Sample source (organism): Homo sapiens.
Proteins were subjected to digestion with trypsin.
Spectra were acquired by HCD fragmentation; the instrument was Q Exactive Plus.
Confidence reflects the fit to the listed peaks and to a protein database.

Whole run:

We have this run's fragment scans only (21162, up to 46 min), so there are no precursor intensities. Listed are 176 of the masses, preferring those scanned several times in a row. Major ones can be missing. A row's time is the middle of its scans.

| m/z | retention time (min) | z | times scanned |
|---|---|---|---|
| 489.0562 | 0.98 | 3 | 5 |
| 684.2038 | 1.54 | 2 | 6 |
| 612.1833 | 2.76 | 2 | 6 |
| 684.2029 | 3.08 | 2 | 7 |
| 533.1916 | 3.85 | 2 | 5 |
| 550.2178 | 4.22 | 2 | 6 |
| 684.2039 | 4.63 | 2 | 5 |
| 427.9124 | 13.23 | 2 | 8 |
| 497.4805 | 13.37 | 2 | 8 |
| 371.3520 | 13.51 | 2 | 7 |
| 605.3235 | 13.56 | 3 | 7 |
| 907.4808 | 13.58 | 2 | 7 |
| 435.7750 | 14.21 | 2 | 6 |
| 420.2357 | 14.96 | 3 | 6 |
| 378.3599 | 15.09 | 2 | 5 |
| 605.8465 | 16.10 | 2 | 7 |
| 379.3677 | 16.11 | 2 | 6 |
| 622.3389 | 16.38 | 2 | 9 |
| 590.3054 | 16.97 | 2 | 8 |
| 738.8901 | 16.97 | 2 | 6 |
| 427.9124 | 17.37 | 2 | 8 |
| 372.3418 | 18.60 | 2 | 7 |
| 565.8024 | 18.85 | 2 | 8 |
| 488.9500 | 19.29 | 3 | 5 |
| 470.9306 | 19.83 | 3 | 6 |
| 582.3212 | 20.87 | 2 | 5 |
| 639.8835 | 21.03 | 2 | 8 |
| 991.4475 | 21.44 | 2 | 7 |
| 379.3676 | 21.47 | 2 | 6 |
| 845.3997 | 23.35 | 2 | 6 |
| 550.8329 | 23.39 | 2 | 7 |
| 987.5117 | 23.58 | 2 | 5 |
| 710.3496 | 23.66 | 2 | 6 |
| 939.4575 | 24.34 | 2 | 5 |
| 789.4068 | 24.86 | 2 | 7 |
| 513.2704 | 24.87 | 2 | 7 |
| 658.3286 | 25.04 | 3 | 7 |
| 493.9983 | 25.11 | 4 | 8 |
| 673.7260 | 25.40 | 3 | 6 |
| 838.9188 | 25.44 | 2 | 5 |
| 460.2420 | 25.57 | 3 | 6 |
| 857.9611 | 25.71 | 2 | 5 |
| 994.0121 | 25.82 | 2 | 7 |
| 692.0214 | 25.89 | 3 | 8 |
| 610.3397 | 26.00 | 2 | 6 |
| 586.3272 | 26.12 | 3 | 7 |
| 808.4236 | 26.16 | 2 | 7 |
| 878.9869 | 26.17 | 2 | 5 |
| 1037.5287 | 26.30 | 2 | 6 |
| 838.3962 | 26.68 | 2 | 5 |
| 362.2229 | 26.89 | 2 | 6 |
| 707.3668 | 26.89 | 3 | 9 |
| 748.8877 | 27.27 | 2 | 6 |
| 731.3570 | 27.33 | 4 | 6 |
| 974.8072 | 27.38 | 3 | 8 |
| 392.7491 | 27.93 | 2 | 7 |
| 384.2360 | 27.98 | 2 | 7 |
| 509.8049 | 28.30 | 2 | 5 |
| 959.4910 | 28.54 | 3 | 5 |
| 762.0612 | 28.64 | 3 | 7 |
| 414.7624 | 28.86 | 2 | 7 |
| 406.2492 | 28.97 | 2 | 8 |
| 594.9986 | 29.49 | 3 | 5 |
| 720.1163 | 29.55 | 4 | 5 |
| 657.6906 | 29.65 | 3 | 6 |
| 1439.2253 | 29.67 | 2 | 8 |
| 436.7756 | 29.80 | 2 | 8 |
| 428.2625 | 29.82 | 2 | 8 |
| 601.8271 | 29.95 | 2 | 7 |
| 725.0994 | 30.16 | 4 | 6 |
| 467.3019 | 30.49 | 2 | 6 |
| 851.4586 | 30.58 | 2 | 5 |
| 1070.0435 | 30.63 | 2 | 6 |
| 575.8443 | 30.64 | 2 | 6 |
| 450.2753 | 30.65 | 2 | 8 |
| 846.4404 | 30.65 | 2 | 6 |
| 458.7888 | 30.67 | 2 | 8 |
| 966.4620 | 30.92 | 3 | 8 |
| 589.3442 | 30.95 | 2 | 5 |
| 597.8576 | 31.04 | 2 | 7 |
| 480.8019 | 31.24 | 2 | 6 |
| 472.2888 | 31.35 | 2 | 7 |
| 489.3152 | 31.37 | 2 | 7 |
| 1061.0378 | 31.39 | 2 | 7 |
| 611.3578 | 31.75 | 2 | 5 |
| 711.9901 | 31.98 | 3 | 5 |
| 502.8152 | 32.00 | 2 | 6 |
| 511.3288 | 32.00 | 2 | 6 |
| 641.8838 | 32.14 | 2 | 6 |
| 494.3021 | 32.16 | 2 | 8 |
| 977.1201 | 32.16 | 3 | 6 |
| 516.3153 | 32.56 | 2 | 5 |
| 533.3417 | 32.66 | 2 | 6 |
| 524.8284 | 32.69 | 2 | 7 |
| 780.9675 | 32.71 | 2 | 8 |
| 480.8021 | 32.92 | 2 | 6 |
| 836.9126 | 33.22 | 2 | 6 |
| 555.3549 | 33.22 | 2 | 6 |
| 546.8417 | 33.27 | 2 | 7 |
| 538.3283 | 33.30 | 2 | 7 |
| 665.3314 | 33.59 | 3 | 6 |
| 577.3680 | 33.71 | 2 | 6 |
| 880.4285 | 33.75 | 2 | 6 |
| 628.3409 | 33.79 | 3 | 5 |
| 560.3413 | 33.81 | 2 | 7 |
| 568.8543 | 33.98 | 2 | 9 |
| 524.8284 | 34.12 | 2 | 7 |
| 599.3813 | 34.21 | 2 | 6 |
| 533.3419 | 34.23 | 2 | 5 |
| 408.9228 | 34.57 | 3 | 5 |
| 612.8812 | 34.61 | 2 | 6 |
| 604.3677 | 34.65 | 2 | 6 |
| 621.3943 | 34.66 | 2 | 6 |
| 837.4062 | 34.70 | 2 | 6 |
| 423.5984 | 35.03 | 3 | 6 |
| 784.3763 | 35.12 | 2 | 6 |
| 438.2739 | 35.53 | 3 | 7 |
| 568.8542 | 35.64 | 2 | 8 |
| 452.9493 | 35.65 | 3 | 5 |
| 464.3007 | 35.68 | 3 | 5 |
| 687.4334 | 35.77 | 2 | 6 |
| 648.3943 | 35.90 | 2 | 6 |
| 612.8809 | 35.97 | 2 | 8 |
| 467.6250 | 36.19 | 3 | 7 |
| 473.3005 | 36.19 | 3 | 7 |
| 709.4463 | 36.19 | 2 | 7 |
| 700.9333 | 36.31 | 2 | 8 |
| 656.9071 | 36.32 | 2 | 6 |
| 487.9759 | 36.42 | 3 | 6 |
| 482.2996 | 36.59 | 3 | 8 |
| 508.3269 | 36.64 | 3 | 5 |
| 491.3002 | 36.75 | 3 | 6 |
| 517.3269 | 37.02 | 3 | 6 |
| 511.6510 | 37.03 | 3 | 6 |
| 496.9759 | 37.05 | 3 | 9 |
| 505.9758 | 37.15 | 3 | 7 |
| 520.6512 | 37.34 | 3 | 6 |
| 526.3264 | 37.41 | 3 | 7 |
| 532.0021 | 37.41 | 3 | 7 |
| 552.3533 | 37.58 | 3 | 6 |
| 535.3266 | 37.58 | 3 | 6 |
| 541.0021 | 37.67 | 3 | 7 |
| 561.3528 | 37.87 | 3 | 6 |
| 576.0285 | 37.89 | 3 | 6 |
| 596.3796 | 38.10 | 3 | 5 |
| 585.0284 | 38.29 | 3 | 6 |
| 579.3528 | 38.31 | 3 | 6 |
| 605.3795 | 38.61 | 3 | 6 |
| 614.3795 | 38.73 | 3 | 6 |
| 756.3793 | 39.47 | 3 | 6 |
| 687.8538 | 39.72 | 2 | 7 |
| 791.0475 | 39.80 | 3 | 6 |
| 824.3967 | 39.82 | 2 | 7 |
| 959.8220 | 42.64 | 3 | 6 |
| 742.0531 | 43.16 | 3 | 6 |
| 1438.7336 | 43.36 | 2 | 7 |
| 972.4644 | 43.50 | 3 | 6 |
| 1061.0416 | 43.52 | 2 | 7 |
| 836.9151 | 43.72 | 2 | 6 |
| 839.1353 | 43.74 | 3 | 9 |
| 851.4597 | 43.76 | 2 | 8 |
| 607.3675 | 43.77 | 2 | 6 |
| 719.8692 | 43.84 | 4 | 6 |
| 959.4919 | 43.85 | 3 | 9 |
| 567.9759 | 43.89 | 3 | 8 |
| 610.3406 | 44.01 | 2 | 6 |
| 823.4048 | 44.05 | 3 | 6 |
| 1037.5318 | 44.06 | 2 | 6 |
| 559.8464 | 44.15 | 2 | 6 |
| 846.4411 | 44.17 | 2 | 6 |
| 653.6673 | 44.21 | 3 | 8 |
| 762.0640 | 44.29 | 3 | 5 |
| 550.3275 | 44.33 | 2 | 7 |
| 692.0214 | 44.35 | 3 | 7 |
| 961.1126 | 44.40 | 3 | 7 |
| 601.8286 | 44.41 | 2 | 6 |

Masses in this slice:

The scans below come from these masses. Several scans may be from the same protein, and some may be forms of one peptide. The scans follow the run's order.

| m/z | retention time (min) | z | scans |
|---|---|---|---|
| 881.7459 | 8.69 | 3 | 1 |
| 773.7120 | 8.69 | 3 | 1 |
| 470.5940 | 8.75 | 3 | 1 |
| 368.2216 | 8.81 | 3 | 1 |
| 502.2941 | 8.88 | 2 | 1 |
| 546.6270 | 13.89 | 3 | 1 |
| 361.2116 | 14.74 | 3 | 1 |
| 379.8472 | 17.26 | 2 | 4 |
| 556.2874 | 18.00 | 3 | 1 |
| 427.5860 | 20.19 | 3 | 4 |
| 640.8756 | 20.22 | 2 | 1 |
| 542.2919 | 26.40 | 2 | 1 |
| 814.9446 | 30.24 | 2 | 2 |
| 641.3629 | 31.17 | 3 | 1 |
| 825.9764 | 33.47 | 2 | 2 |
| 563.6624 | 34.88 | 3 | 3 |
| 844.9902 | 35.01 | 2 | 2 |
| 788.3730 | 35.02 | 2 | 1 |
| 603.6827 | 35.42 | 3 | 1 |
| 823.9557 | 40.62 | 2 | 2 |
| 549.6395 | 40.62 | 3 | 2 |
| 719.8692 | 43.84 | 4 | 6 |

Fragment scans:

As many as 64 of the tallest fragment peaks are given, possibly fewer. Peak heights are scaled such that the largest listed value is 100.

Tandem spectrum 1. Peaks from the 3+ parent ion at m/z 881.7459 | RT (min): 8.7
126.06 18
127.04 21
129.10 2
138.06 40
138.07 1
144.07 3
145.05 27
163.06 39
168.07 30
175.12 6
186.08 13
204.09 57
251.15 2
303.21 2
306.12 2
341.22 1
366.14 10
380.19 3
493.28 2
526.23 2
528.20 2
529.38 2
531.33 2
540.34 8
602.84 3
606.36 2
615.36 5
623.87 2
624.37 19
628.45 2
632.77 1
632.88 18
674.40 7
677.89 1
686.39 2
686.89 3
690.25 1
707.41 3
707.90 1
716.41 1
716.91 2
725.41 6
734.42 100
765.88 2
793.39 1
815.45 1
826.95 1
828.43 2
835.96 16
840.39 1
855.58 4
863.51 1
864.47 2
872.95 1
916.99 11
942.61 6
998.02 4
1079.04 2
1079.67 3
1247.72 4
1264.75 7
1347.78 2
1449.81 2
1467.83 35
Shortlist:
1. AN[Glycan:HexNAc2Hex6]HSGAVVLLKR [0.90]
Source protein: Integrin alpha-6 (ITGA6, P23229)
Matched peaks: y1+ at 175.12 | y2+ at 303.21 | y4+ at 529.38 | y5+ at 628.45 | y8+ at 855.58 | y9+ at 942.61 | y10+ at 1079.67 | y10++ at 540.34 | y10-H2O++ at 531.33 | b3-NH3+ at 306.12 | HexNAc fragment at 138.06 | HexNAc fragment at 144.07 | HexNAc-2H2O at 168.07 | HexNAc-H2O at 186.08 | HexNAc at 204.09 | HexHexNAc at 366.14 | Hex2HexNAc at 528.20 | Y0++ at 632.88 | Y1++ at 734.42 | Y2++ at 835.96 | Y3++ at 916.99 | Y4++ at 998.02 | Y5++ at 1079.04 | Y0+ at 1264.75 | Y1+ at 1467.83

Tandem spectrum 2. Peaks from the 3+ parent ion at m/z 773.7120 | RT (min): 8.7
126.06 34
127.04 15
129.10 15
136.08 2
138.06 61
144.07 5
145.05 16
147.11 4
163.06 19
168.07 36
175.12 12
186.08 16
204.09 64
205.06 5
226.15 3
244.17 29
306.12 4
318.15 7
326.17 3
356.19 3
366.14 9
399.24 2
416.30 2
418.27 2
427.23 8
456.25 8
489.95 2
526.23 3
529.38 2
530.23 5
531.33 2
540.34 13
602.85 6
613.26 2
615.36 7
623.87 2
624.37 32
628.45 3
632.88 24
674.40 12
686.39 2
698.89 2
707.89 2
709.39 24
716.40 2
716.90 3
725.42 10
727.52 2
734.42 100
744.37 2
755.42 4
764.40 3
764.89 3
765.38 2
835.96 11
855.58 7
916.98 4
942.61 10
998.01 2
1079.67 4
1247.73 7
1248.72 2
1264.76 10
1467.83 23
Shortlist:
1. AN[Glycan:HexNAc2Hex4]HSGAVVLLKR [0.90]
Source protein: Integrin alpha-6 (ITGA6, P23229)
Matched peaks: y1+ at 175.12 | y3+ at 416.30 | y4+ at 529.38 | y5+ at 628.45 | y6+ at 727.52 | y8+ at 855.58 | y9+ at 942.61 | y10+ at 1079.67 | y10++ at 540.34 | y10-H2O++ at 531.33 | b3-NH3+ at 306.12 | HexNAc fragment at 138.06 | HexNAc fragment at 144.07 | HexNAc-2H2O at 168.07 | HexNAc-H2O at 186.08 | HexNAc at 204.09 | HexHexNAc at 366.14 | Y1+++ at 489.95 | Y0++ at 632.88 | Y1++ at 734.42 | Y2++ at 835.96 | Y3++ at 916.98 | Y4++ at 998.01 | Y0+ at 1264.76 | Y1+ at 1467.83

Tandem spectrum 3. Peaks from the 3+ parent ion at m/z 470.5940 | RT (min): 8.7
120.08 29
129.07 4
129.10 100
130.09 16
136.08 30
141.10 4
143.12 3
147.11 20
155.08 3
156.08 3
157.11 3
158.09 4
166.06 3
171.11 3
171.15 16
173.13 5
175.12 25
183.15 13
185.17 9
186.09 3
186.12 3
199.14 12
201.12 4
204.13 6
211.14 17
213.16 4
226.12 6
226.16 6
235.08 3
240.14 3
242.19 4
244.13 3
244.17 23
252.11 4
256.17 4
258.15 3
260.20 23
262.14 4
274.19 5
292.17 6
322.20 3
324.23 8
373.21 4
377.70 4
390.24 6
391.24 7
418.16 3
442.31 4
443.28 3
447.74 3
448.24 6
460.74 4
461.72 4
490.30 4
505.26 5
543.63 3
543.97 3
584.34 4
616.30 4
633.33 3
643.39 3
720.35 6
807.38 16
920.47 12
Shortlist:
1. YKVVLSSQDKDK [0.99]
Source protein: BOS complex subunit NOMO2 (NOMO2, Q5JPE7) (or a close relative)
Matched peaks: y1+ at 147.11 | y2+ at 262.14 | y3+ at 390.24 | y4+ at 505.26 | y6+ at 720.35 | y7+ at 807.38 | y8+ at 920.47 | y8++ at 460.74 | b2+ at 292.17 | b3+ at 391.24 | b4+ at 490.30 | y1-H2O+ at 129.10 | y1-NH3+ at 130.09 | y2-H2O+ at 244.13 | int(SSQD) at 418.16 | Imm-Y at 136.08

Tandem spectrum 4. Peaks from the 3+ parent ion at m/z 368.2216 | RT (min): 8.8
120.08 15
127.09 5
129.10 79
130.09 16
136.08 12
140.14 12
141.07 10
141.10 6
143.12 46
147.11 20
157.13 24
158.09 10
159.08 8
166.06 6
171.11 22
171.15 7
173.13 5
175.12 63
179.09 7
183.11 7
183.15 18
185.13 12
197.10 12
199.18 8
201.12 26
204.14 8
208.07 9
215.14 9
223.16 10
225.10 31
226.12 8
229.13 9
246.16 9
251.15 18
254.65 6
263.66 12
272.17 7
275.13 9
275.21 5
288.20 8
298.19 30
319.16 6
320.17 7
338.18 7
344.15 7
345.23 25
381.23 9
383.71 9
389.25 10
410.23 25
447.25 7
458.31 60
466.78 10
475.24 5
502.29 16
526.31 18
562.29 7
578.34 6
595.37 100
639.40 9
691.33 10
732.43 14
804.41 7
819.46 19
Shortlist:
1. VALSHHLVAR [0.99]
Source protein: Clustered mitochondria protein homolog (CLUH, O75153)
Matched peaks: y1+ at 175.12 | y2+ at 246.16 | y3+ at 345.23 | y4+ at 458.31 | y5+ at 595.37 | y5++ at 298.19 | y6+ at 732.43 | y7+ at 819.46 | y7++ at 410.23 | y8++ at 466.78 | y9++ at 502.29 | b2+ at 171.11 | y1-NH3+ at 158.09 | y2-NH3+ at 229.13 | y5-NH3+ at 578.34 | a2+ at 143.12 | int(AL-CO) at 157.13 | int(LS-CO) at 173.13 | int(LS-H2O) at 183.11 | int(AL) at 185.13 | int(SH-CO) at 197.10 | int(LS) at 201.12 | int(HL-CO) at 223.16 | int(SH) at 225.10 | int(HL) at 251.15 | int(HH) at 275.13 | int(LSH-H2O) at 320.17 | int(LSH) at 338.18 | int(LSHH) at 475.24

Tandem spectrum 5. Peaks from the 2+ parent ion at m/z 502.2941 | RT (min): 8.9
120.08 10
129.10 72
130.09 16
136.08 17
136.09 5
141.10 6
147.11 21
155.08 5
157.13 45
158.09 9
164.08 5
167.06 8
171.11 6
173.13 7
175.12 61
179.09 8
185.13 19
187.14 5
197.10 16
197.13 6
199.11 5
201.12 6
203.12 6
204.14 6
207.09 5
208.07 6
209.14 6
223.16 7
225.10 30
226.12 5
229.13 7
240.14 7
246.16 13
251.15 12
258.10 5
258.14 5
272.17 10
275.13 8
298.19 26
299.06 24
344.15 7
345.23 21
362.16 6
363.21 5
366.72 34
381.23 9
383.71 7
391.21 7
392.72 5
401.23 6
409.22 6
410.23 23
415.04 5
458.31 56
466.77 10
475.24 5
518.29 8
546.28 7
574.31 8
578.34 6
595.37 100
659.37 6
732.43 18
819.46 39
Against scan 4, the neutral mass is about 99.07 Da lighter. The peaks in common include scan 4's y3+, y4+, y5+, y5++, y6+, y7+, y7++ and y8++.
Shortlist:
1. ALSHHLVAR [0.99]
Source protein: Clustered mitochondria protein homolog (CLUH, O75153)
Matched peaks: y1+ at 175.12 | y2+ at 246.16 | y3+ at 345.23 | y4+ at 458.31 | y5+ at 595.37 | y5++ at 298.19 | y6+ at 732.43 | y6++ at 366.72 | y7+ at 819.46 | y7++ at 410.23 | y8++ at 466.77 | b2+ at 185.13 | b4+ at 409.22 | b5+ at 546.28 | b6+ at 659.37 | y1-NH3+ at 158.09 | y2-NH3+ at 229.13 | y5-NH3+ at 578.34 | y7-H2O++ at 401.23 | b4-H2O+ at 391.21 | a2+ at 157.13 | a4+ at 381.23 | a5+ at 518.29 | int(VA) at 171.11 | int(LS-CO) at 173.13 | int(SH-CO) at 197.10 | int(LS) at 201.12 | int(SH-H2O) at 207.09 | int(HL-CO) at 223.16 | int(SH) at 225.10 | int(HL) at 251.15 | int(HH) at 275.13 | int(SHH-H2O) at 344.15 | int(SHH) at 362.16 | int(LSHH) at 475.24

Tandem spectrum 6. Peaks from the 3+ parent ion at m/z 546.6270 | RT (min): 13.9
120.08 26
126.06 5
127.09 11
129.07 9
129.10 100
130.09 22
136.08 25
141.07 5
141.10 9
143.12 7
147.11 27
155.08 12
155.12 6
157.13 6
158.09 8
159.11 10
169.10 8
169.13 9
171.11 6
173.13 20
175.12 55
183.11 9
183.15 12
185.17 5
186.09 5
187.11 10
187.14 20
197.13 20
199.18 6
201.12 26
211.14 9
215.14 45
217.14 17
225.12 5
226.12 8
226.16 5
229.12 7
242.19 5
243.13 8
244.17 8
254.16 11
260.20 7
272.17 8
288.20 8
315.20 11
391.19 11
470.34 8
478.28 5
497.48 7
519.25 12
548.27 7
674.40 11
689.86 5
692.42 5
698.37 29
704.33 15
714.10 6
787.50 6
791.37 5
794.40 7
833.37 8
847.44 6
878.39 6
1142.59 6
Shortlist:
1. ELPRPVLEGQQSER [0.99]
Source protein: U3 small nucleolar RNA-associated protein 14 homolog A (UTP14A, Q9BVJ6) (or a close relative)
Matched peaks: y1+ at 175.12 | y3+ at 391.19 | y4+ at 519.25 | y6+ at 704.33 | y7+ at 833.37 | y10+ at 1142.59 | y12++ at 698.37 | b2+ at 243.13 | b6+ at 692.42 | y1-NH3+ at 158.09 | y12-NH3++ at 689.86 | b2-H2O+ at 225.12 | b4-H2O+ at 478.28 | b6-H2O+ at 674.40 | a2+ at 215.14

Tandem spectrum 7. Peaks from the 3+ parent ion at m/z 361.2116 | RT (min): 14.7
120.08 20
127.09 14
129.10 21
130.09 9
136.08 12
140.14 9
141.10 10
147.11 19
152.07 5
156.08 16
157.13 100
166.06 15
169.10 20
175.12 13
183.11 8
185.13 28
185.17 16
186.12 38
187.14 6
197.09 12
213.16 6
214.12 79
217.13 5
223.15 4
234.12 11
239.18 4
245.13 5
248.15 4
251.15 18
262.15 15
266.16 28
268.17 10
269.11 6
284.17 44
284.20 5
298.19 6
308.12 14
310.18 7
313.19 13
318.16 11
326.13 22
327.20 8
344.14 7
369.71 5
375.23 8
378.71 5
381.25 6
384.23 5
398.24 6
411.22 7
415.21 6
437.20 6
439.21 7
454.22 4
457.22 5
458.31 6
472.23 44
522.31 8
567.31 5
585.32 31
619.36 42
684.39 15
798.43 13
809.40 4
Shortlist:
1. AIVNVIGMHK [0.99]
Source protein: Splicing factor 3B subunit 1 (SF3B1, O75533)
Matched peaks: y1+ at 147.11 | y2+ at 284.17 | y3+ at 415.21 | y4+ at 472.23 | y5+ at 585.32 | y6+ at 684.39 | y7+ at 798.43 | b2+ at 185.13 | b3+ at 284.20 | b4+ at 398.24 | y1-H2O+ at 129.10 | y1-NH3+ at 130.09 | y2-H2O+ at 266.16 | y4-H2O+ at 454.22 | a2+ at 157.13 | int(VNV) at 313.19 | int(GMH) at 326.13 | int(IVN) at 327.20 | int(NVIG) at 384.23 | int(IGMH) at 439.21

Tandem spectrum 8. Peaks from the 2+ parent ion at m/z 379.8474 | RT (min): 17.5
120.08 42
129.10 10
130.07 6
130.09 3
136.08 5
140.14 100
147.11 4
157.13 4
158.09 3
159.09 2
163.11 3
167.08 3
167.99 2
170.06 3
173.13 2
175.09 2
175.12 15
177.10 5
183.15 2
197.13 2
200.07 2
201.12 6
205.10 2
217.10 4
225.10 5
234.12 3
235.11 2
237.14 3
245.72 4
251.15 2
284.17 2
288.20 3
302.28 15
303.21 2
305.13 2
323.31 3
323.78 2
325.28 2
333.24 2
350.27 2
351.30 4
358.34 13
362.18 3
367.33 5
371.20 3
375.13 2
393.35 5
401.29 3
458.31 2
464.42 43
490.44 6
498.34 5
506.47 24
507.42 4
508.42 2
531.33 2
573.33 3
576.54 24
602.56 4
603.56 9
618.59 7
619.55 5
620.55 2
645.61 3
Shortlist: not identified

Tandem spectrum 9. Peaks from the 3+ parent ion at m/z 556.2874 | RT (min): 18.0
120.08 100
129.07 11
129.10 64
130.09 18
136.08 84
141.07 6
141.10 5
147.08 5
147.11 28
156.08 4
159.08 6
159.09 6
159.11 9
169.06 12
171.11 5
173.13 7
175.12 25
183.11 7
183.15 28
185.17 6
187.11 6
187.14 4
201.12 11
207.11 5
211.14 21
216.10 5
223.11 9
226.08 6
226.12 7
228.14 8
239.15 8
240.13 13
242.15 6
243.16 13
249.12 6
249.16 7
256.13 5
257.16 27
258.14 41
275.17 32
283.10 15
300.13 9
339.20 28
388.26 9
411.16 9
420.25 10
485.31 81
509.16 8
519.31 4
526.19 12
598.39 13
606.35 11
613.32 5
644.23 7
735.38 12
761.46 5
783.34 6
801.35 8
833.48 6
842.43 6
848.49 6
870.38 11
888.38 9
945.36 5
Shortlist:
1. EGNQDKFSYLPIQK [0.99]
Source protein: Integrin alpha-6 (ITGA6, P23229)
Matched peaks: y1+ at 147.11 | y2+ at 275.17 | y3+ at 388.26 | y4+ at 485.31 | y4++ at 243.16 | y5+ at 598.39 | y6+ at 761.46 | y7+ at 848.49 | y1-H2O+ at 129.10 | y1-NH3+ at 130.09 | y2-H2O+ at 257.16 | y2-NH3+ at 258.14 | b2-H2O+ at 169.06 | b3-H2O+ at 283.10 | b4-H2O+ at 411.16 | b5-H2O+ at 526.19 | b7-H2O+ at 801.35 | b8-H2O+ at 888.38 | a2+ at 159.08 | int(LP-CO) at 183.15 | int(LP) at 211.14 | int(IQ) at 242.15 | int(GNQ) at 300.13 | int(PIQ) at 339.20 | Imm-F at 120.08 | Imm-Y at 136.08

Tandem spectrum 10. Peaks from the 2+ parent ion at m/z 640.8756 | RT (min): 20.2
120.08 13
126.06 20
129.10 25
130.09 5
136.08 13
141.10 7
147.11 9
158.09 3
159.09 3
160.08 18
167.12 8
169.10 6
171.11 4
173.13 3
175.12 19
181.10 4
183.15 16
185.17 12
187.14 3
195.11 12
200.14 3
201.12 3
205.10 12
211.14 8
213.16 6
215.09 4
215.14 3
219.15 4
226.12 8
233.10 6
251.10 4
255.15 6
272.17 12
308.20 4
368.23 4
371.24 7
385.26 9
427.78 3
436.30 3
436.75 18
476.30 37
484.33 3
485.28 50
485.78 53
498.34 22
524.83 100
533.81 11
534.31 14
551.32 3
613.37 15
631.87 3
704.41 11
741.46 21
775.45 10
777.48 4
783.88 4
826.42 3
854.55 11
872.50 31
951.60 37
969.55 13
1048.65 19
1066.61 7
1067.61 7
Shortlist:
1. MTPPIKDLLPR [0.99]
Source protein: Splicing factor 3B subunit 1 (SF3B1, O75533)
Matched peaks: y1+ at 175.12 | y2+ at 272.17 | y3+ at 385.26 | y4+ at 498.34 | y5+ at 613.37 | y6+ at 741.46 | y6++ at 371.24 | y7+ at 854.55 | y7++ at 427.78 | y8+ at 951.60 | y8++ at 476.30 | y9+ at 1048.65 | y9++ at 524.83 | b2+ at 233.10 | y1-NH3+ at 158.09 | y2-NH3+ at 255.15 | y3-NH3+ at 368.23 | b2-H2O+ at 215.09 | a2+ at 205.10 | precursor-H2O++ at 631.87 | int(PP-CO) at 167.12 | int(PI-CO) at 183.15 | int(PP) at 195.11 | int(PI) at 211.14 | int(PPI) at 308.20 | int(PPIK) at 436.30 | int(PPIKD) at 551.32
Probable second peptide in the scan: VLPPPAGYVPIR, charge 2, m/z 639.88; its peaks: b2+ at 213.16 | y4+ at 484.33 | y6+ at 704.41 | y7+ at 775.45 | y8+ at 872.50 | y9+ at 969.55 | y10+ at 1066.61

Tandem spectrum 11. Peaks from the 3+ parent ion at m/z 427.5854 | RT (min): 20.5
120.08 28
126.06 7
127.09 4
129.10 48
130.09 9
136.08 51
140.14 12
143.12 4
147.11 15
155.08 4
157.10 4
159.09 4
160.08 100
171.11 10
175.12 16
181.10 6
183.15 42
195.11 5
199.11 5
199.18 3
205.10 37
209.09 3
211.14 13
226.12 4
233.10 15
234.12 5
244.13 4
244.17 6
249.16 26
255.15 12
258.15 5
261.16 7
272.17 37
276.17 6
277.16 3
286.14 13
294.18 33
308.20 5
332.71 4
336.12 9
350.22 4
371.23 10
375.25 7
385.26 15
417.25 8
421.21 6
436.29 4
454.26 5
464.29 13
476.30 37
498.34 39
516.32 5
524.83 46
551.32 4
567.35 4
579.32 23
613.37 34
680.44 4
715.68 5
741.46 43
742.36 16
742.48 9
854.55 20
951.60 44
The same neutral mass as scan 10, in a different charge state and at about the same time. Shared peaks include scan 10's y4+, y5+, y6+, y6++, y7+, y8+, y8++ and y9++.
Shortlist:
1. MTPPIKDLLPR [0.99]
Source protein: Splicing factor 3B subunit 1 (SF3B1, O75533)
Matched peaks: y1+ at 175.12 | y2+ at 272.17 | y3+ at 385.26 | y4+ at 498.34 | y5+ at 613.37 | y6+ at 741.46 | y6++ at 371.23 | y7+ at 854.55 | y8+ at 951.60 | y8++ at 476.30 | y9++ at 524.83 | y9+++ at 350.22 | b2+ at 233.10 | y2-NH3+ at 255.15 | y9-NH3++ at 516.32 | a2+ at 205.10 | int(PPI) at 308.20 | int(PPIK) at 436.29 | int(PPIKD) at 551.32 | int(PIKDL) at 567.35 | int(PIKDLL) at 680.44

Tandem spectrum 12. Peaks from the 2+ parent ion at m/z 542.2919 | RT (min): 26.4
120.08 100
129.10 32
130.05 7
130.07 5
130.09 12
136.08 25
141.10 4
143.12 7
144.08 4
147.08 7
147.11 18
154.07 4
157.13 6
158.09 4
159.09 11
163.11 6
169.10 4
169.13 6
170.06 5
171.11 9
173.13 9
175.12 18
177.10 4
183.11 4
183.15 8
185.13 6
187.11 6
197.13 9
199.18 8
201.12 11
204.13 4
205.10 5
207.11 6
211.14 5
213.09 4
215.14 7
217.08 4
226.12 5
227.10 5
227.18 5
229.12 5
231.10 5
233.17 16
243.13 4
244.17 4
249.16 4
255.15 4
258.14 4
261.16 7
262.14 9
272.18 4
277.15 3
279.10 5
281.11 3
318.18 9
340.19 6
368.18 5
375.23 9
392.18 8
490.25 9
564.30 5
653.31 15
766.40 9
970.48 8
Shortlist:
1. LGFLYDLDK [0.99]
Source protein: Rho family-interacting cell polarization regulator 1 (RIPOR1, Q6ZS17)
Matched peaks: y1+ at 147.11 | y2+ at 262.14 | y3+ at 375.23 | y4+ at 490.25 | y5+ at 653.31 | y6+ at 766.40 | b2+ at 171.11 | b3+ at 318.18 | y1-H2O+ at 129.10 | y1-NH3+ at 130.09 | a2+ at 143.12 | int(GF-CO) at 177.10 | int(DL-CO) at 201.12 | int(GF) at 205.10 | int(DL) at 229.12 | int(FL-CO) at 233.17 | int(LY-CO) at 249.16 | int(FL) at 261.16 | int(LY) at 277.15 | int(YD) at 279.10 | int(LYD) at 392.18 | Imm-F at 120.08 | Imm-Y at 136.08

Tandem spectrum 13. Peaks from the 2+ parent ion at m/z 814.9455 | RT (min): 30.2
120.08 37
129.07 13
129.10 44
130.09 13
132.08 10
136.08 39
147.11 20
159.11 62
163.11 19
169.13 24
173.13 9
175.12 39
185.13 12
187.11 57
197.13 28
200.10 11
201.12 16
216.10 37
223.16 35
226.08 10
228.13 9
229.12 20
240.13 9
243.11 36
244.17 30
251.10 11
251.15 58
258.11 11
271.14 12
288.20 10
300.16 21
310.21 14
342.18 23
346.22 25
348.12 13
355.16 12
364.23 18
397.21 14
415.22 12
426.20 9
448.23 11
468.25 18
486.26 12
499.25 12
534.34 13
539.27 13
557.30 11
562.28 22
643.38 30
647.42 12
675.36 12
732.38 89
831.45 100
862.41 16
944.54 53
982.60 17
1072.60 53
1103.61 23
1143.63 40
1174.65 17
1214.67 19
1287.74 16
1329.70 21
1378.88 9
Shortlist:
1. SVLDAAQIVGLNC[Carbamidomethyl]LR [0.99]
Source protein: Heat shock protein 105 kDa (HSPH1, Q92598)
Matched peaks: y1+ at 175.12 | y2+ at 288.20 | y3+ at 448.23 | y4+ at 562.28 | y5+ at 675.36 | y6+ at 732.38 | y7+ at 831.45 | y8+ at 944.54 | y9+ at 1072.60 | y10+ at 1143.63 | y11+ at 1214.67 | y12+ at 1329.70 | b2+ at 187.11 | b4+ at 415.22 | b5+ at 486.26 | b6+ at 557.30 | b4-H2O+ at 397.21 | b5-H2O+ at 468.25 | a2+ at 159.11 | int(AQ) at 200.10 | int(LD-CO) at 201.12 | int(LN) at 228.13 | int(LD) at 229.12 | int(DAA) at 258.11 | int(AAQ) at 271.14 | int(LDA) at 300.16

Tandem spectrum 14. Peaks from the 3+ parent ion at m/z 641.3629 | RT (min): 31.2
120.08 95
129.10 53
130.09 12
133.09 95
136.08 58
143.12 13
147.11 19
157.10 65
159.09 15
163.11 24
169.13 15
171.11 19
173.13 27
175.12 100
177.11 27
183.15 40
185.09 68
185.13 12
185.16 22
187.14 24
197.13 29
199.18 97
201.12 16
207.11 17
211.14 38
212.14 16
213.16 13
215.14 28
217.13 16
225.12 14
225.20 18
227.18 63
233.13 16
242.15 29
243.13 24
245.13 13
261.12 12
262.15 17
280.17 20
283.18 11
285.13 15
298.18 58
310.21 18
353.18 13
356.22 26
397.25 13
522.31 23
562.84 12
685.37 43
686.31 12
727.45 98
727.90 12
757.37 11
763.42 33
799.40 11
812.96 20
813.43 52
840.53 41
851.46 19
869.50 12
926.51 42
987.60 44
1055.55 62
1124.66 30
Shortlist:
1. SPLVAAMQHFLPVLKDR [0.99]
Source protein: Importin-7 (IPO7, O95373)
Matched peaks: y1+ at 175.12 | y6+ at 727.45 | y7+ at 840.53 | y8+ at 987.60 | y9+ at 1124.66 | y9++ at 562.84 | y12++ at 727.90 | y13++ at 763.42 | y14++ at 812.96 | y15++ at 869.50 | b2+ at 185.09 | b3+ at 298.18 | b4+ at 397.25 | b3-H2O+ at 280.17 | a2+ at 157.10 | int(VAA) at 242.15 | int(PLV) at 310.21 | Imm-F at 120.08

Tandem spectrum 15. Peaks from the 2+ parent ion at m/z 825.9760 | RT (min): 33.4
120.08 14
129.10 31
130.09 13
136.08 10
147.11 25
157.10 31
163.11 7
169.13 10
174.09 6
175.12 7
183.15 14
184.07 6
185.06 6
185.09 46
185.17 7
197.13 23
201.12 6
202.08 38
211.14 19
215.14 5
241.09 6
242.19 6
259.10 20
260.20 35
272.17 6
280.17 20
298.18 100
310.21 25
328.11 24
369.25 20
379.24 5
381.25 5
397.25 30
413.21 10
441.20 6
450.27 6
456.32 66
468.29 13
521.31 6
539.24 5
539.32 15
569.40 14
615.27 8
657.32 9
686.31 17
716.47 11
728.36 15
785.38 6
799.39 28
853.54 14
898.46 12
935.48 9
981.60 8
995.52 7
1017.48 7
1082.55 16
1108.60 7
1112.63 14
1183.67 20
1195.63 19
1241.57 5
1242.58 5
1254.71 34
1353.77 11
Relative to scan 14, the neutral mass is about 271.13 Da lighter. Shared peaks include scan 14's b2+, b3+ and b4+. Shifted by that mass: that scan's y6+ to 456.32 (y4+ here), y7+ to 569.40 (y5+ here), y8+ to 716.47 (y6+ here), y9+ to 853.54 (y7+ here).
Shortlist:
1. SPLVAAMQHFLPVLK [0.99]
Source protein: Importin-7 (IPO7, O95373)
Matched peaks: y1+ at 147.11 | y2+ at 260.20 | y4+ at 456.32 | y5+ at 569.40 | y6+ at 716.47 | y7+ at 853.54 | y9+ at 1112.63 | y10+ at 1183.67 | y11+ at 1254.71 | y12+ at 1353.77 | b2+ at 185.09 | b3+ at 298.18 | b4+ at 397.25 | b6+ at 539.32 | b9+ at 935.48 | b10+ at 1082.55 | b11+ at 1195.63 | y1-H2O+ at 129.10 | y1-NH3+ at 130.09 | y2-H2O+ at 242.19 | b3-H2O+ at 280.17 | b4-H2O+ at 379.24 | b5-H2O+ at 450.27 | b6-H2O+ at 521.31 | a2+ at 157.10 | a4+ at 369.25 | int(PV-CO) at 169.13 | int(PL-CO) at 183.15 | int(PV) at 197.13 | int(PL) at 211.14 | int(PLV) at 310.21 | int(PLVA) at 381.25 | Imm-F at 120.08

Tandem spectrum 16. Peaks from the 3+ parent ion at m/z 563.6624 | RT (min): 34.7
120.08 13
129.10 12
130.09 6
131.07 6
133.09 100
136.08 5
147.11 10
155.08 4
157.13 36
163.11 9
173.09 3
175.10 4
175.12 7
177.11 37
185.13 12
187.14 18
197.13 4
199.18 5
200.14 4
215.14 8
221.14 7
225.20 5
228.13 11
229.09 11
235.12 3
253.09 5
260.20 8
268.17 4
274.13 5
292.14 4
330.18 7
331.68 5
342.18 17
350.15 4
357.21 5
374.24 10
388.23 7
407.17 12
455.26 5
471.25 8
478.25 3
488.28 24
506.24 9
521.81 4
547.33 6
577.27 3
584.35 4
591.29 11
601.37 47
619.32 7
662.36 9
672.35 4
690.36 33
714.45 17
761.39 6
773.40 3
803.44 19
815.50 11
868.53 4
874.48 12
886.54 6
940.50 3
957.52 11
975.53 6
Shortlist:
1. AIGPHDVLATLLNNLK [0.99]
Source protein: Splicing factor 3B subunit 1 (SF3B1, O75533)
Matched peaks: y1+ at 147.11 | y2+ at 260.20 | y3+ at 374.24 | y4+ at 488.28 | y5+ at 601.37 | y6+ at 714.45 | y7+ at 815.50 | y8+ at 886.54 | b2+ at 185.13 | b6+ at 591.29 | b7+ at 690.36 | b8+ at 803.44 | b9+ at 874.48 | b10+ at 975.53 | y1-H2O+ at 129.10 | y1-NH3+ at 130.09 | y3-NH3+ at 357.21 | y4-NH3+ at 471.25 | y8-H2O+ at 868.53 | b7-H2O+ at 672.35 | b10-H2O+ at 957.52 | a2+ at 157.13 | a7+ at 662.36 | int(GP) at 155.08 | int(AT) at 173.09 | int(TL-CO) at 187.14 | int(TL-H2O) at 197.13 | int(LN-CO) at 200.14 | int(TL) at 215.14 | int(LN) at 228.13 | int(NN) at 229.09 | int(PH) at 235.12 | int(HD) at 253.09 | int(IGP) at 268.17 | int(GPH) at 292.14 | int(LNN) at 342.18 | int(PHD) at 350.15 | int(GPHD) at 407.17 | int(LLNN) at 455.26

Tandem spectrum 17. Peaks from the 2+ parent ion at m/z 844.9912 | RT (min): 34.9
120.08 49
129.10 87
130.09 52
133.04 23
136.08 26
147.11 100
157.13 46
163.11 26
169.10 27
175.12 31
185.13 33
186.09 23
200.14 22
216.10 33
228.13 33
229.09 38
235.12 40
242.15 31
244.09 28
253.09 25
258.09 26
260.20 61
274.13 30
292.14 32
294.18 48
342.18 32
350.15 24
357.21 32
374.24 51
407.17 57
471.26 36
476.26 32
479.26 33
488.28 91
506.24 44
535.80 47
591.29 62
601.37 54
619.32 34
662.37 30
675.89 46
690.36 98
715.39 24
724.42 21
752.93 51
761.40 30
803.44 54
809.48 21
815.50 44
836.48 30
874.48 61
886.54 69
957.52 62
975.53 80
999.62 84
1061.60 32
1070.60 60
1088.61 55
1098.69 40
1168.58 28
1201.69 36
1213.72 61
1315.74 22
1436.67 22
The same neutral mass as scan 16, in a different charge state and at about the same time. Recurring here: scan 16's b10+, y1+, y2+, y3+, y4+, y5+, y7+ and y8+.
Shortlist:
1. AIGPHDVLATLLNNLK [0.99]
Source protein: Splicing factor 3B subunit 1 (SF3B1, O75533)
Matched peaks: y1+ at 147.11 | y2+ at 260.20 | y3+ at 374.24 | y4+ at 488.28 | y5+ at 601.37 | y7+ at 815.50 | y8+ at 886.54 | y9+ at 999.62 | y10+ at 1098.69 | y11+ at 1213.72 | y12++ at 675.89 | y13++ at 724.42 | y14++ at 752.93 | b2+ at 185.13 | b3+ at 242.15 | b5+ at 476.26 | b6+ at 591.29 | b7+ at 690.36 | b8+ at 803.44 | b9+ at 874.48 | b10+ at 975.53 | b11+ at 1088.61 | b12+ at 1201.69 | b13+ at 1315.74 | b14++ at 715.39 | y1-H2O+ at 129.10 | y1-NH3+ at 130.09 | y3-NH3+ at 357.21 | y4-NH3+ at 471.26 | b10-H2O+ at 957.52 | b10-H2O++ at 479.26 | b11-H2O+ at 1070.60 | b11-H2O++ at 535.80 | a2+ at 157.13 | a7+ at 662.37 | precursor-NH3++ at 836.48 | int(LN-CO) at 200.14 | int(LN) at 228.13 | int(NN) at 229.09 | int(PH) at 235.12 | int(HD) at 253.09 | int(GPH) at 292.14 | int(LNN) at 342.18 | int(PHD) at 350.15 | int(GPHD) at 407.17

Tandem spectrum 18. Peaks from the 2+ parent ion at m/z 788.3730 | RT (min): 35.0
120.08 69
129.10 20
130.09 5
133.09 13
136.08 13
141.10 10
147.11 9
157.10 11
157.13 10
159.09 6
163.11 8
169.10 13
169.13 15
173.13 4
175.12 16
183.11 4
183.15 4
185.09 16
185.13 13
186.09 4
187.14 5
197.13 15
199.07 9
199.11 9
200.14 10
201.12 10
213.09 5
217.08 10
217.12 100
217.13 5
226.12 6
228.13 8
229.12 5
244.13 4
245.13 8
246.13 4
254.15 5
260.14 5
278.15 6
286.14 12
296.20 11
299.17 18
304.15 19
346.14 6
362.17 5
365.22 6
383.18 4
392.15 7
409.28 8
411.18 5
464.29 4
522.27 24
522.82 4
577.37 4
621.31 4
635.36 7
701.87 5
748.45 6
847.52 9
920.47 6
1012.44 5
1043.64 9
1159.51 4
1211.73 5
Shortlist:
1. MKFDVFEDFISPT [0.99]
Source protein: Importin-7 (IPO7, O95373)
Matched peaks: y2+ at 217.12 | y3+ at 304.15 | b2+ at 260.14 | b5+ at 621.31 | b8+ at 1012.44 | b9+ at 1159.51 | y2-H2O+ at 199.11 | y3-H2O+ at 286.14 | int(FDV) at 362.17 | int(FED) at 392.15 | Imm-F at 120.08

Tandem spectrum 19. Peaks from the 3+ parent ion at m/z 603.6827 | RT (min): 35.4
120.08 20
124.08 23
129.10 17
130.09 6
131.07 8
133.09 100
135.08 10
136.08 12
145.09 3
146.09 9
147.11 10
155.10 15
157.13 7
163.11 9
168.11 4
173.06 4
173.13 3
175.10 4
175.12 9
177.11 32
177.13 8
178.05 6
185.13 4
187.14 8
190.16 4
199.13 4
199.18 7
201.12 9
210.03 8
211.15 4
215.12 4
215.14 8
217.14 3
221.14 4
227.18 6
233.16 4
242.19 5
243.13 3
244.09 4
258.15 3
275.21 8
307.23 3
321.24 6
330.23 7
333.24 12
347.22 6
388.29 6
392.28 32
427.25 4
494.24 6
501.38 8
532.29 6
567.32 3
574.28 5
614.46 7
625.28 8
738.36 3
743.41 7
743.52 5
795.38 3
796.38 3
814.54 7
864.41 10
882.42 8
Shortlist:
1. DGALHMIGSLAEILLKK [0.99]
Source protein: Importin-7 (IPO7, O95373)
Matched peaks: y1+ at 147.11 | y2+ at 275.21 | y3+ at 388.29 | y4+ at 501.38 | y5+ at 614.46 | y7+ at 814.54 | b2+ at 173.06 | b3+ at 244.09 | b5+ at 494.24 | b6+ at 625.28 | b7+ at 738.36 | b8+ at 795.38 | b9+ at 882.42 | y1-H2O+ at 129.10 | y1-NH3+ at 130.09 | b9-H2O+ at 864.41 | b8+ isotope at 796.38

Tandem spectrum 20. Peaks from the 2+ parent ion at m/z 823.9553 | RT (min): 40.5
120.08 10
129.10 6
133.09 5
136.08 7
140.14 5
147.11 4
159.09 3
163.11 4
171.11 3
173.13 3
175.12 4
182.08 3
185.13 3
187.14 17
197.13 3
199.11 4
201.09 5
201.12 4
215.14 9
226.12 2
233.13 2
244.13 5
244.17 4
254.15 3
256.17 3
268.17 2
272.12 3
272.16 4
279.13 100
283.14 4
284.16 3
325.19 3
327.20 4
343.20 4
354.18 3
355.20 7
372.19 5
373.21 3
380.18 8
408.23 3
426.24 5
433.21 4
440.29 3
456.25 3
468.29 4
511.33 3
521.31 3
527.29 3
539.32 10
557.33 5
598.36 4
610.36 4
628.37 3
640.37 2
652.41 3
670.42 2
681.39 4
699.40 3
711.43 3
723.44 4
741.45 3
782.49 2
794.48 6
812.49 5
Shortlist:
1. TISALAIAALAEAATPY [0.99]
Source protein: Splicing factor 3B subunit 1 (SF3B1, O75533)
Matched peaks: y1+ at 182.08 | y2+ at 279.13 | y3+ at 380.18 | b2+ at 215.14 | b4+ at 373.21 | b6+ at 557.33 | b7+ at 670.42 | b8+ at 741.45 | b9+ at 812.49 | y4-H2O+ at 433.21 | b2-H2O+ at 197.13 | b3-H2O+ at 284.16 | b4-H2O+ at 355.20 | b5-H2O+ at 468.29 | b6-H2O+ at 539.32 | b7-H2O+ at 652.41 | b8-H2O+ at 723.44 | b9-H2O+ at 794.48 | a2+ at 187.14 | int(TP-CO) at 171.11 | int(IS-CO) at 173.13 | int(AL) at 185.13 | int(TP) at 199.11 | int(AE) at 201.09 | int(IS) at 201.12 | int(AAT-H2O) at 226.12 | int(AAT) at 244.13 | int(ISA-H2O) at 254.15 | int(ALA) at 256.17 | int(AEA) at 272.12 | int(ISA) at 272.16 | int(AIAA) at 327.20 | int(SALA) at 343.20 | Imm-Y at 136.08

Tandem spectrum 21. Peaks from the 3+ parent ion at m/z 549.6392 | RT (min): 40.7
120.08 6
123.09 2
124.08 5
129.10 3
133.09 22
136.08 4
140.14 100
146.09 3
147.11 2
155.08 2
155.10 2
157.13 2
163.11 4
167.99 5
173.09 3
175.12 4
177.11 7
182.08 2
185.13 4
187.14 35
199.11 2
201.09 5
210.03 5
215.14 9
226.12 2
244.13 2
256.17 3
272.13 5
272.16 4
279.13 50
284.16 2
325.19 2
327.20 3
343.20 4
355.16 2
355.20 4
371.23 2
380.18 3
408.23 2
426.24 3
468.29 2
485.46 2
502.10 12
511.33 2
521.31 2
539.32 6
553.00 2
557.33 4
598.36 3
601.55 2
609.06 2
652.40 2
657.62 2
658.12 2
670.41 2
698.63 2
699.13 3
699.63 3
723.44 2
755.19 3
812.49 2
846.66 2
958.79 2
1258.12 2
The same neutral mass as scan 20, in a different charge state and at about the same time. Shared peaks include that scan's b2+, b6+, b7+, b9+, y1+, y2+ and y3+.
Shortlist:
1. TISALAIAALAEAATPY [0.90]
Source protein: Splicing factor 3B subunit 1 (SF3B1, O75533)
Matched peaks: y1+ at 182.08 | y2+ at 279.13 | y3+ at 380.18 | b2+ at 215.14 | b6+ at 557.33 | b7+ at 670.41 | b9+ at 812.49 | b3-H2O+ at 284.16 | b4-H2O+ at 355.20 | b5-H2O+ at 468.29 | b6-H2O+ at 539.32 | b7-H2O+ at 652.40 | b8-H2O+ at 723.44 | a2+ at 187.14 | int(AAT-H2O) at 226.12 | int(AAT) at 244.13 | int(ALA) at 256.17 | int(AEA) at 272.13 | int(ISA) at 272.16 | int(AIAA) at 327.20 | int(SALA) at 343.20 | Imm-Y at 136.08

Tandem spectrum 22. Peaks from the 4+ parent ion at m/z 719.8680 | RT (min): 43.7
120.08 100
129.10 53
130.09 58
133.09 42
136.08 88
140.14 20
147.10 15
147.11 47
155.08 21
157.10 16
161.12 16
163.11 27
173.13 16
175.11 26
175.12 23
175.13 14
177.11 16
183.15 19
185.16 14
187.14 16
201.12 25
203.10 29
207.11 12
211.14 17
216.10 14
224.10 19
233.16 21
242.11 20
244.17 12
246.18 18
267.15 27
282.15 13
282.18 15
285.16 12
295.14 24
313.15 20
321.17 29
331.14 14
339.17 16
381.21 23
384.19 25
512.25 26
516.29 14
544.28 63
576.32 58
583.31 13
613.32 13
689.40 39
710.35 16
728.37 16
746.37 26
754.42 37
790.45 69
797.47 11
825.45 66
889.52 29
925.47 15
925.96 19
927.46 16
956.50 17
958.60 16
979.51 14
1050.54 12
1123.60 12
Shortlist:
1. TTPPSVYPLAPGSAAQTNSM[Oxidation]VTLGC[Carbamidomethyl]LVK [0.90]
Matched peaks: y1+ at 147.11 | y2+ at 246.18 | y5+ at 576.32 | y6+ at 689.40 | y7+ at 790.45 | y8+ at 889.52 | y10+ at 1123.60 | y18++ at 925.47 | b2+ at 203.10 | b6+ at 583.31 | b7+ at 746.37 | b9+ at 956.50 | y1-H2O+ at 129.10 | y1-NH3+ at 130.09 | b3-H2O+ at 282.15 | b7-H2O+ at 728.37 | a2+ at 175.11 | int(GSA) at 216.10 | int(PGS-H2O) at 224.10 | int(PGS) at 242.11 | int(PLA) at 282.18 | int(APGS) at 313.15 | int(LGC[Carbamidomethyl]) at 331.14 | int(PPSV) at 381.21 | int(PGSAA) at 384.19 | int(PGSAAQ) at 512.25 | int(PPSVY) at 544.28 | Imm-Y at 136.08

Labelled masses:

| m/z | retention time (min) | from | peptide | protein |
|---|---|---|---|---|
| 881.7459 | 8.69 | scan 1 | AN[Glycan:HexNAc2Hex6]HSGAVVLLKR | ITGA6 |
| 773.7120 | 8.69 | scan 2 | AN[Glycan:HexNAc2Hex4]HSGAVVLLKR | ITGA6 |
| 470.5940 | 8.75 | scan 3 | YKVVLSSQDKDK | NOMO2 (or a close relative) |
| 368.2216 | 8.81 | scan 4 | VALSHHLVAR | CLUH |
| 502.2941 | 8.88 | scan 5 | ALSHHLVAR | CLUH |
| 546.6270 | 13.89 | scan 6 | ELPRPVLEGQQSER | UTP14A (or a close relative) |
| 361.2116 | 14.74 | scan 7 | AIVNVIGMHK | SF3B1 |
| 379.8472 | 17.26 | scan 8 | unlabelled | - |
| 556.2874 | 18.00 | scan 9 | EGNQDKFSYLPIQK | ITGA6 |
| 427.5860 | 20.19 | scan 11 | MTPPIKDLLPR | SF3B1 |
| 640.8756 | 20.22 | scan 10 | MTPPIKDLLPR | SF3B1 |
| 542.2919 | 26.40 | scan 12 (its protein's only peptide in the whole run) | LGFLYDLDK | RIPOR1 (rests on one peptide) |
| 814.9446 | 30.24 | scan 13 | SVLDAAQIVGLNC[Carbamidomethyl]LR | HSPH1 |
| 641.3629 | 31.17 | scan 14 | SPLVAAMQHFLPVLKDR | IPO7 |
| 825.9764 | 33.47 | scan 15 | SPLVAAMQHFLPVLK | IPO7 |
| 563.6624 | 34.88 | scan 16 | AIGPHDVLATLLNNLK | SF3B1 |
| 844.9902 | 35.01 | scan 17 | AIGPHDVLATLLNNLK | SF3B1 |
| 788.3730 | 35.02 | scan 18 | MKFDVFEDFISPT | IPO7 |
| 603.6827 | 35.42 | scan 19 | DGALHMIGSLAEILLKK | IPO7 |
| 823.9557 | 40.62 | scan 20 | TISALAIAALAEAATPY | SF3B1 |
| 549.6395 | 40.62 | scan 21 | TISALAIAALAEAATPY | SF3B1 |
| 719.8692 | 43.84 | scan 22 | TTPPSVYPLAPGSAAQTNSM[Oxidation]VTLGC[Carbamidomethyl]LVK | - |

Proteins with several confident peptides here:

- Scans 1, 2 and 9: 2 peptides of Integrin alpha-6 (ITGA6, P23229). These scans cover residues 322-333 and 685-698 of its 1130 residues.
- Scans 4 and 5: 2 peptides of Clustered mitochondria protein homolog (CLUH, O75153). These scans cover residues 1145-1154 of its 1309 residues.
- Scans 7, 10, 11, 16, 17, 20 and 21: 4 peptides of Splicing factor 3B subunit 1 (SF3B1, O75533). These scans cover residues 703-719, 999-1019 and 1087-1102 of its 1304 residues.
- Scans 14, 15, 18 and 19: 4 peptides of Importin-7 (IPO7, O95373). These scans cover residues 168-184, 378-390 and 430-446 of its 1038 residues.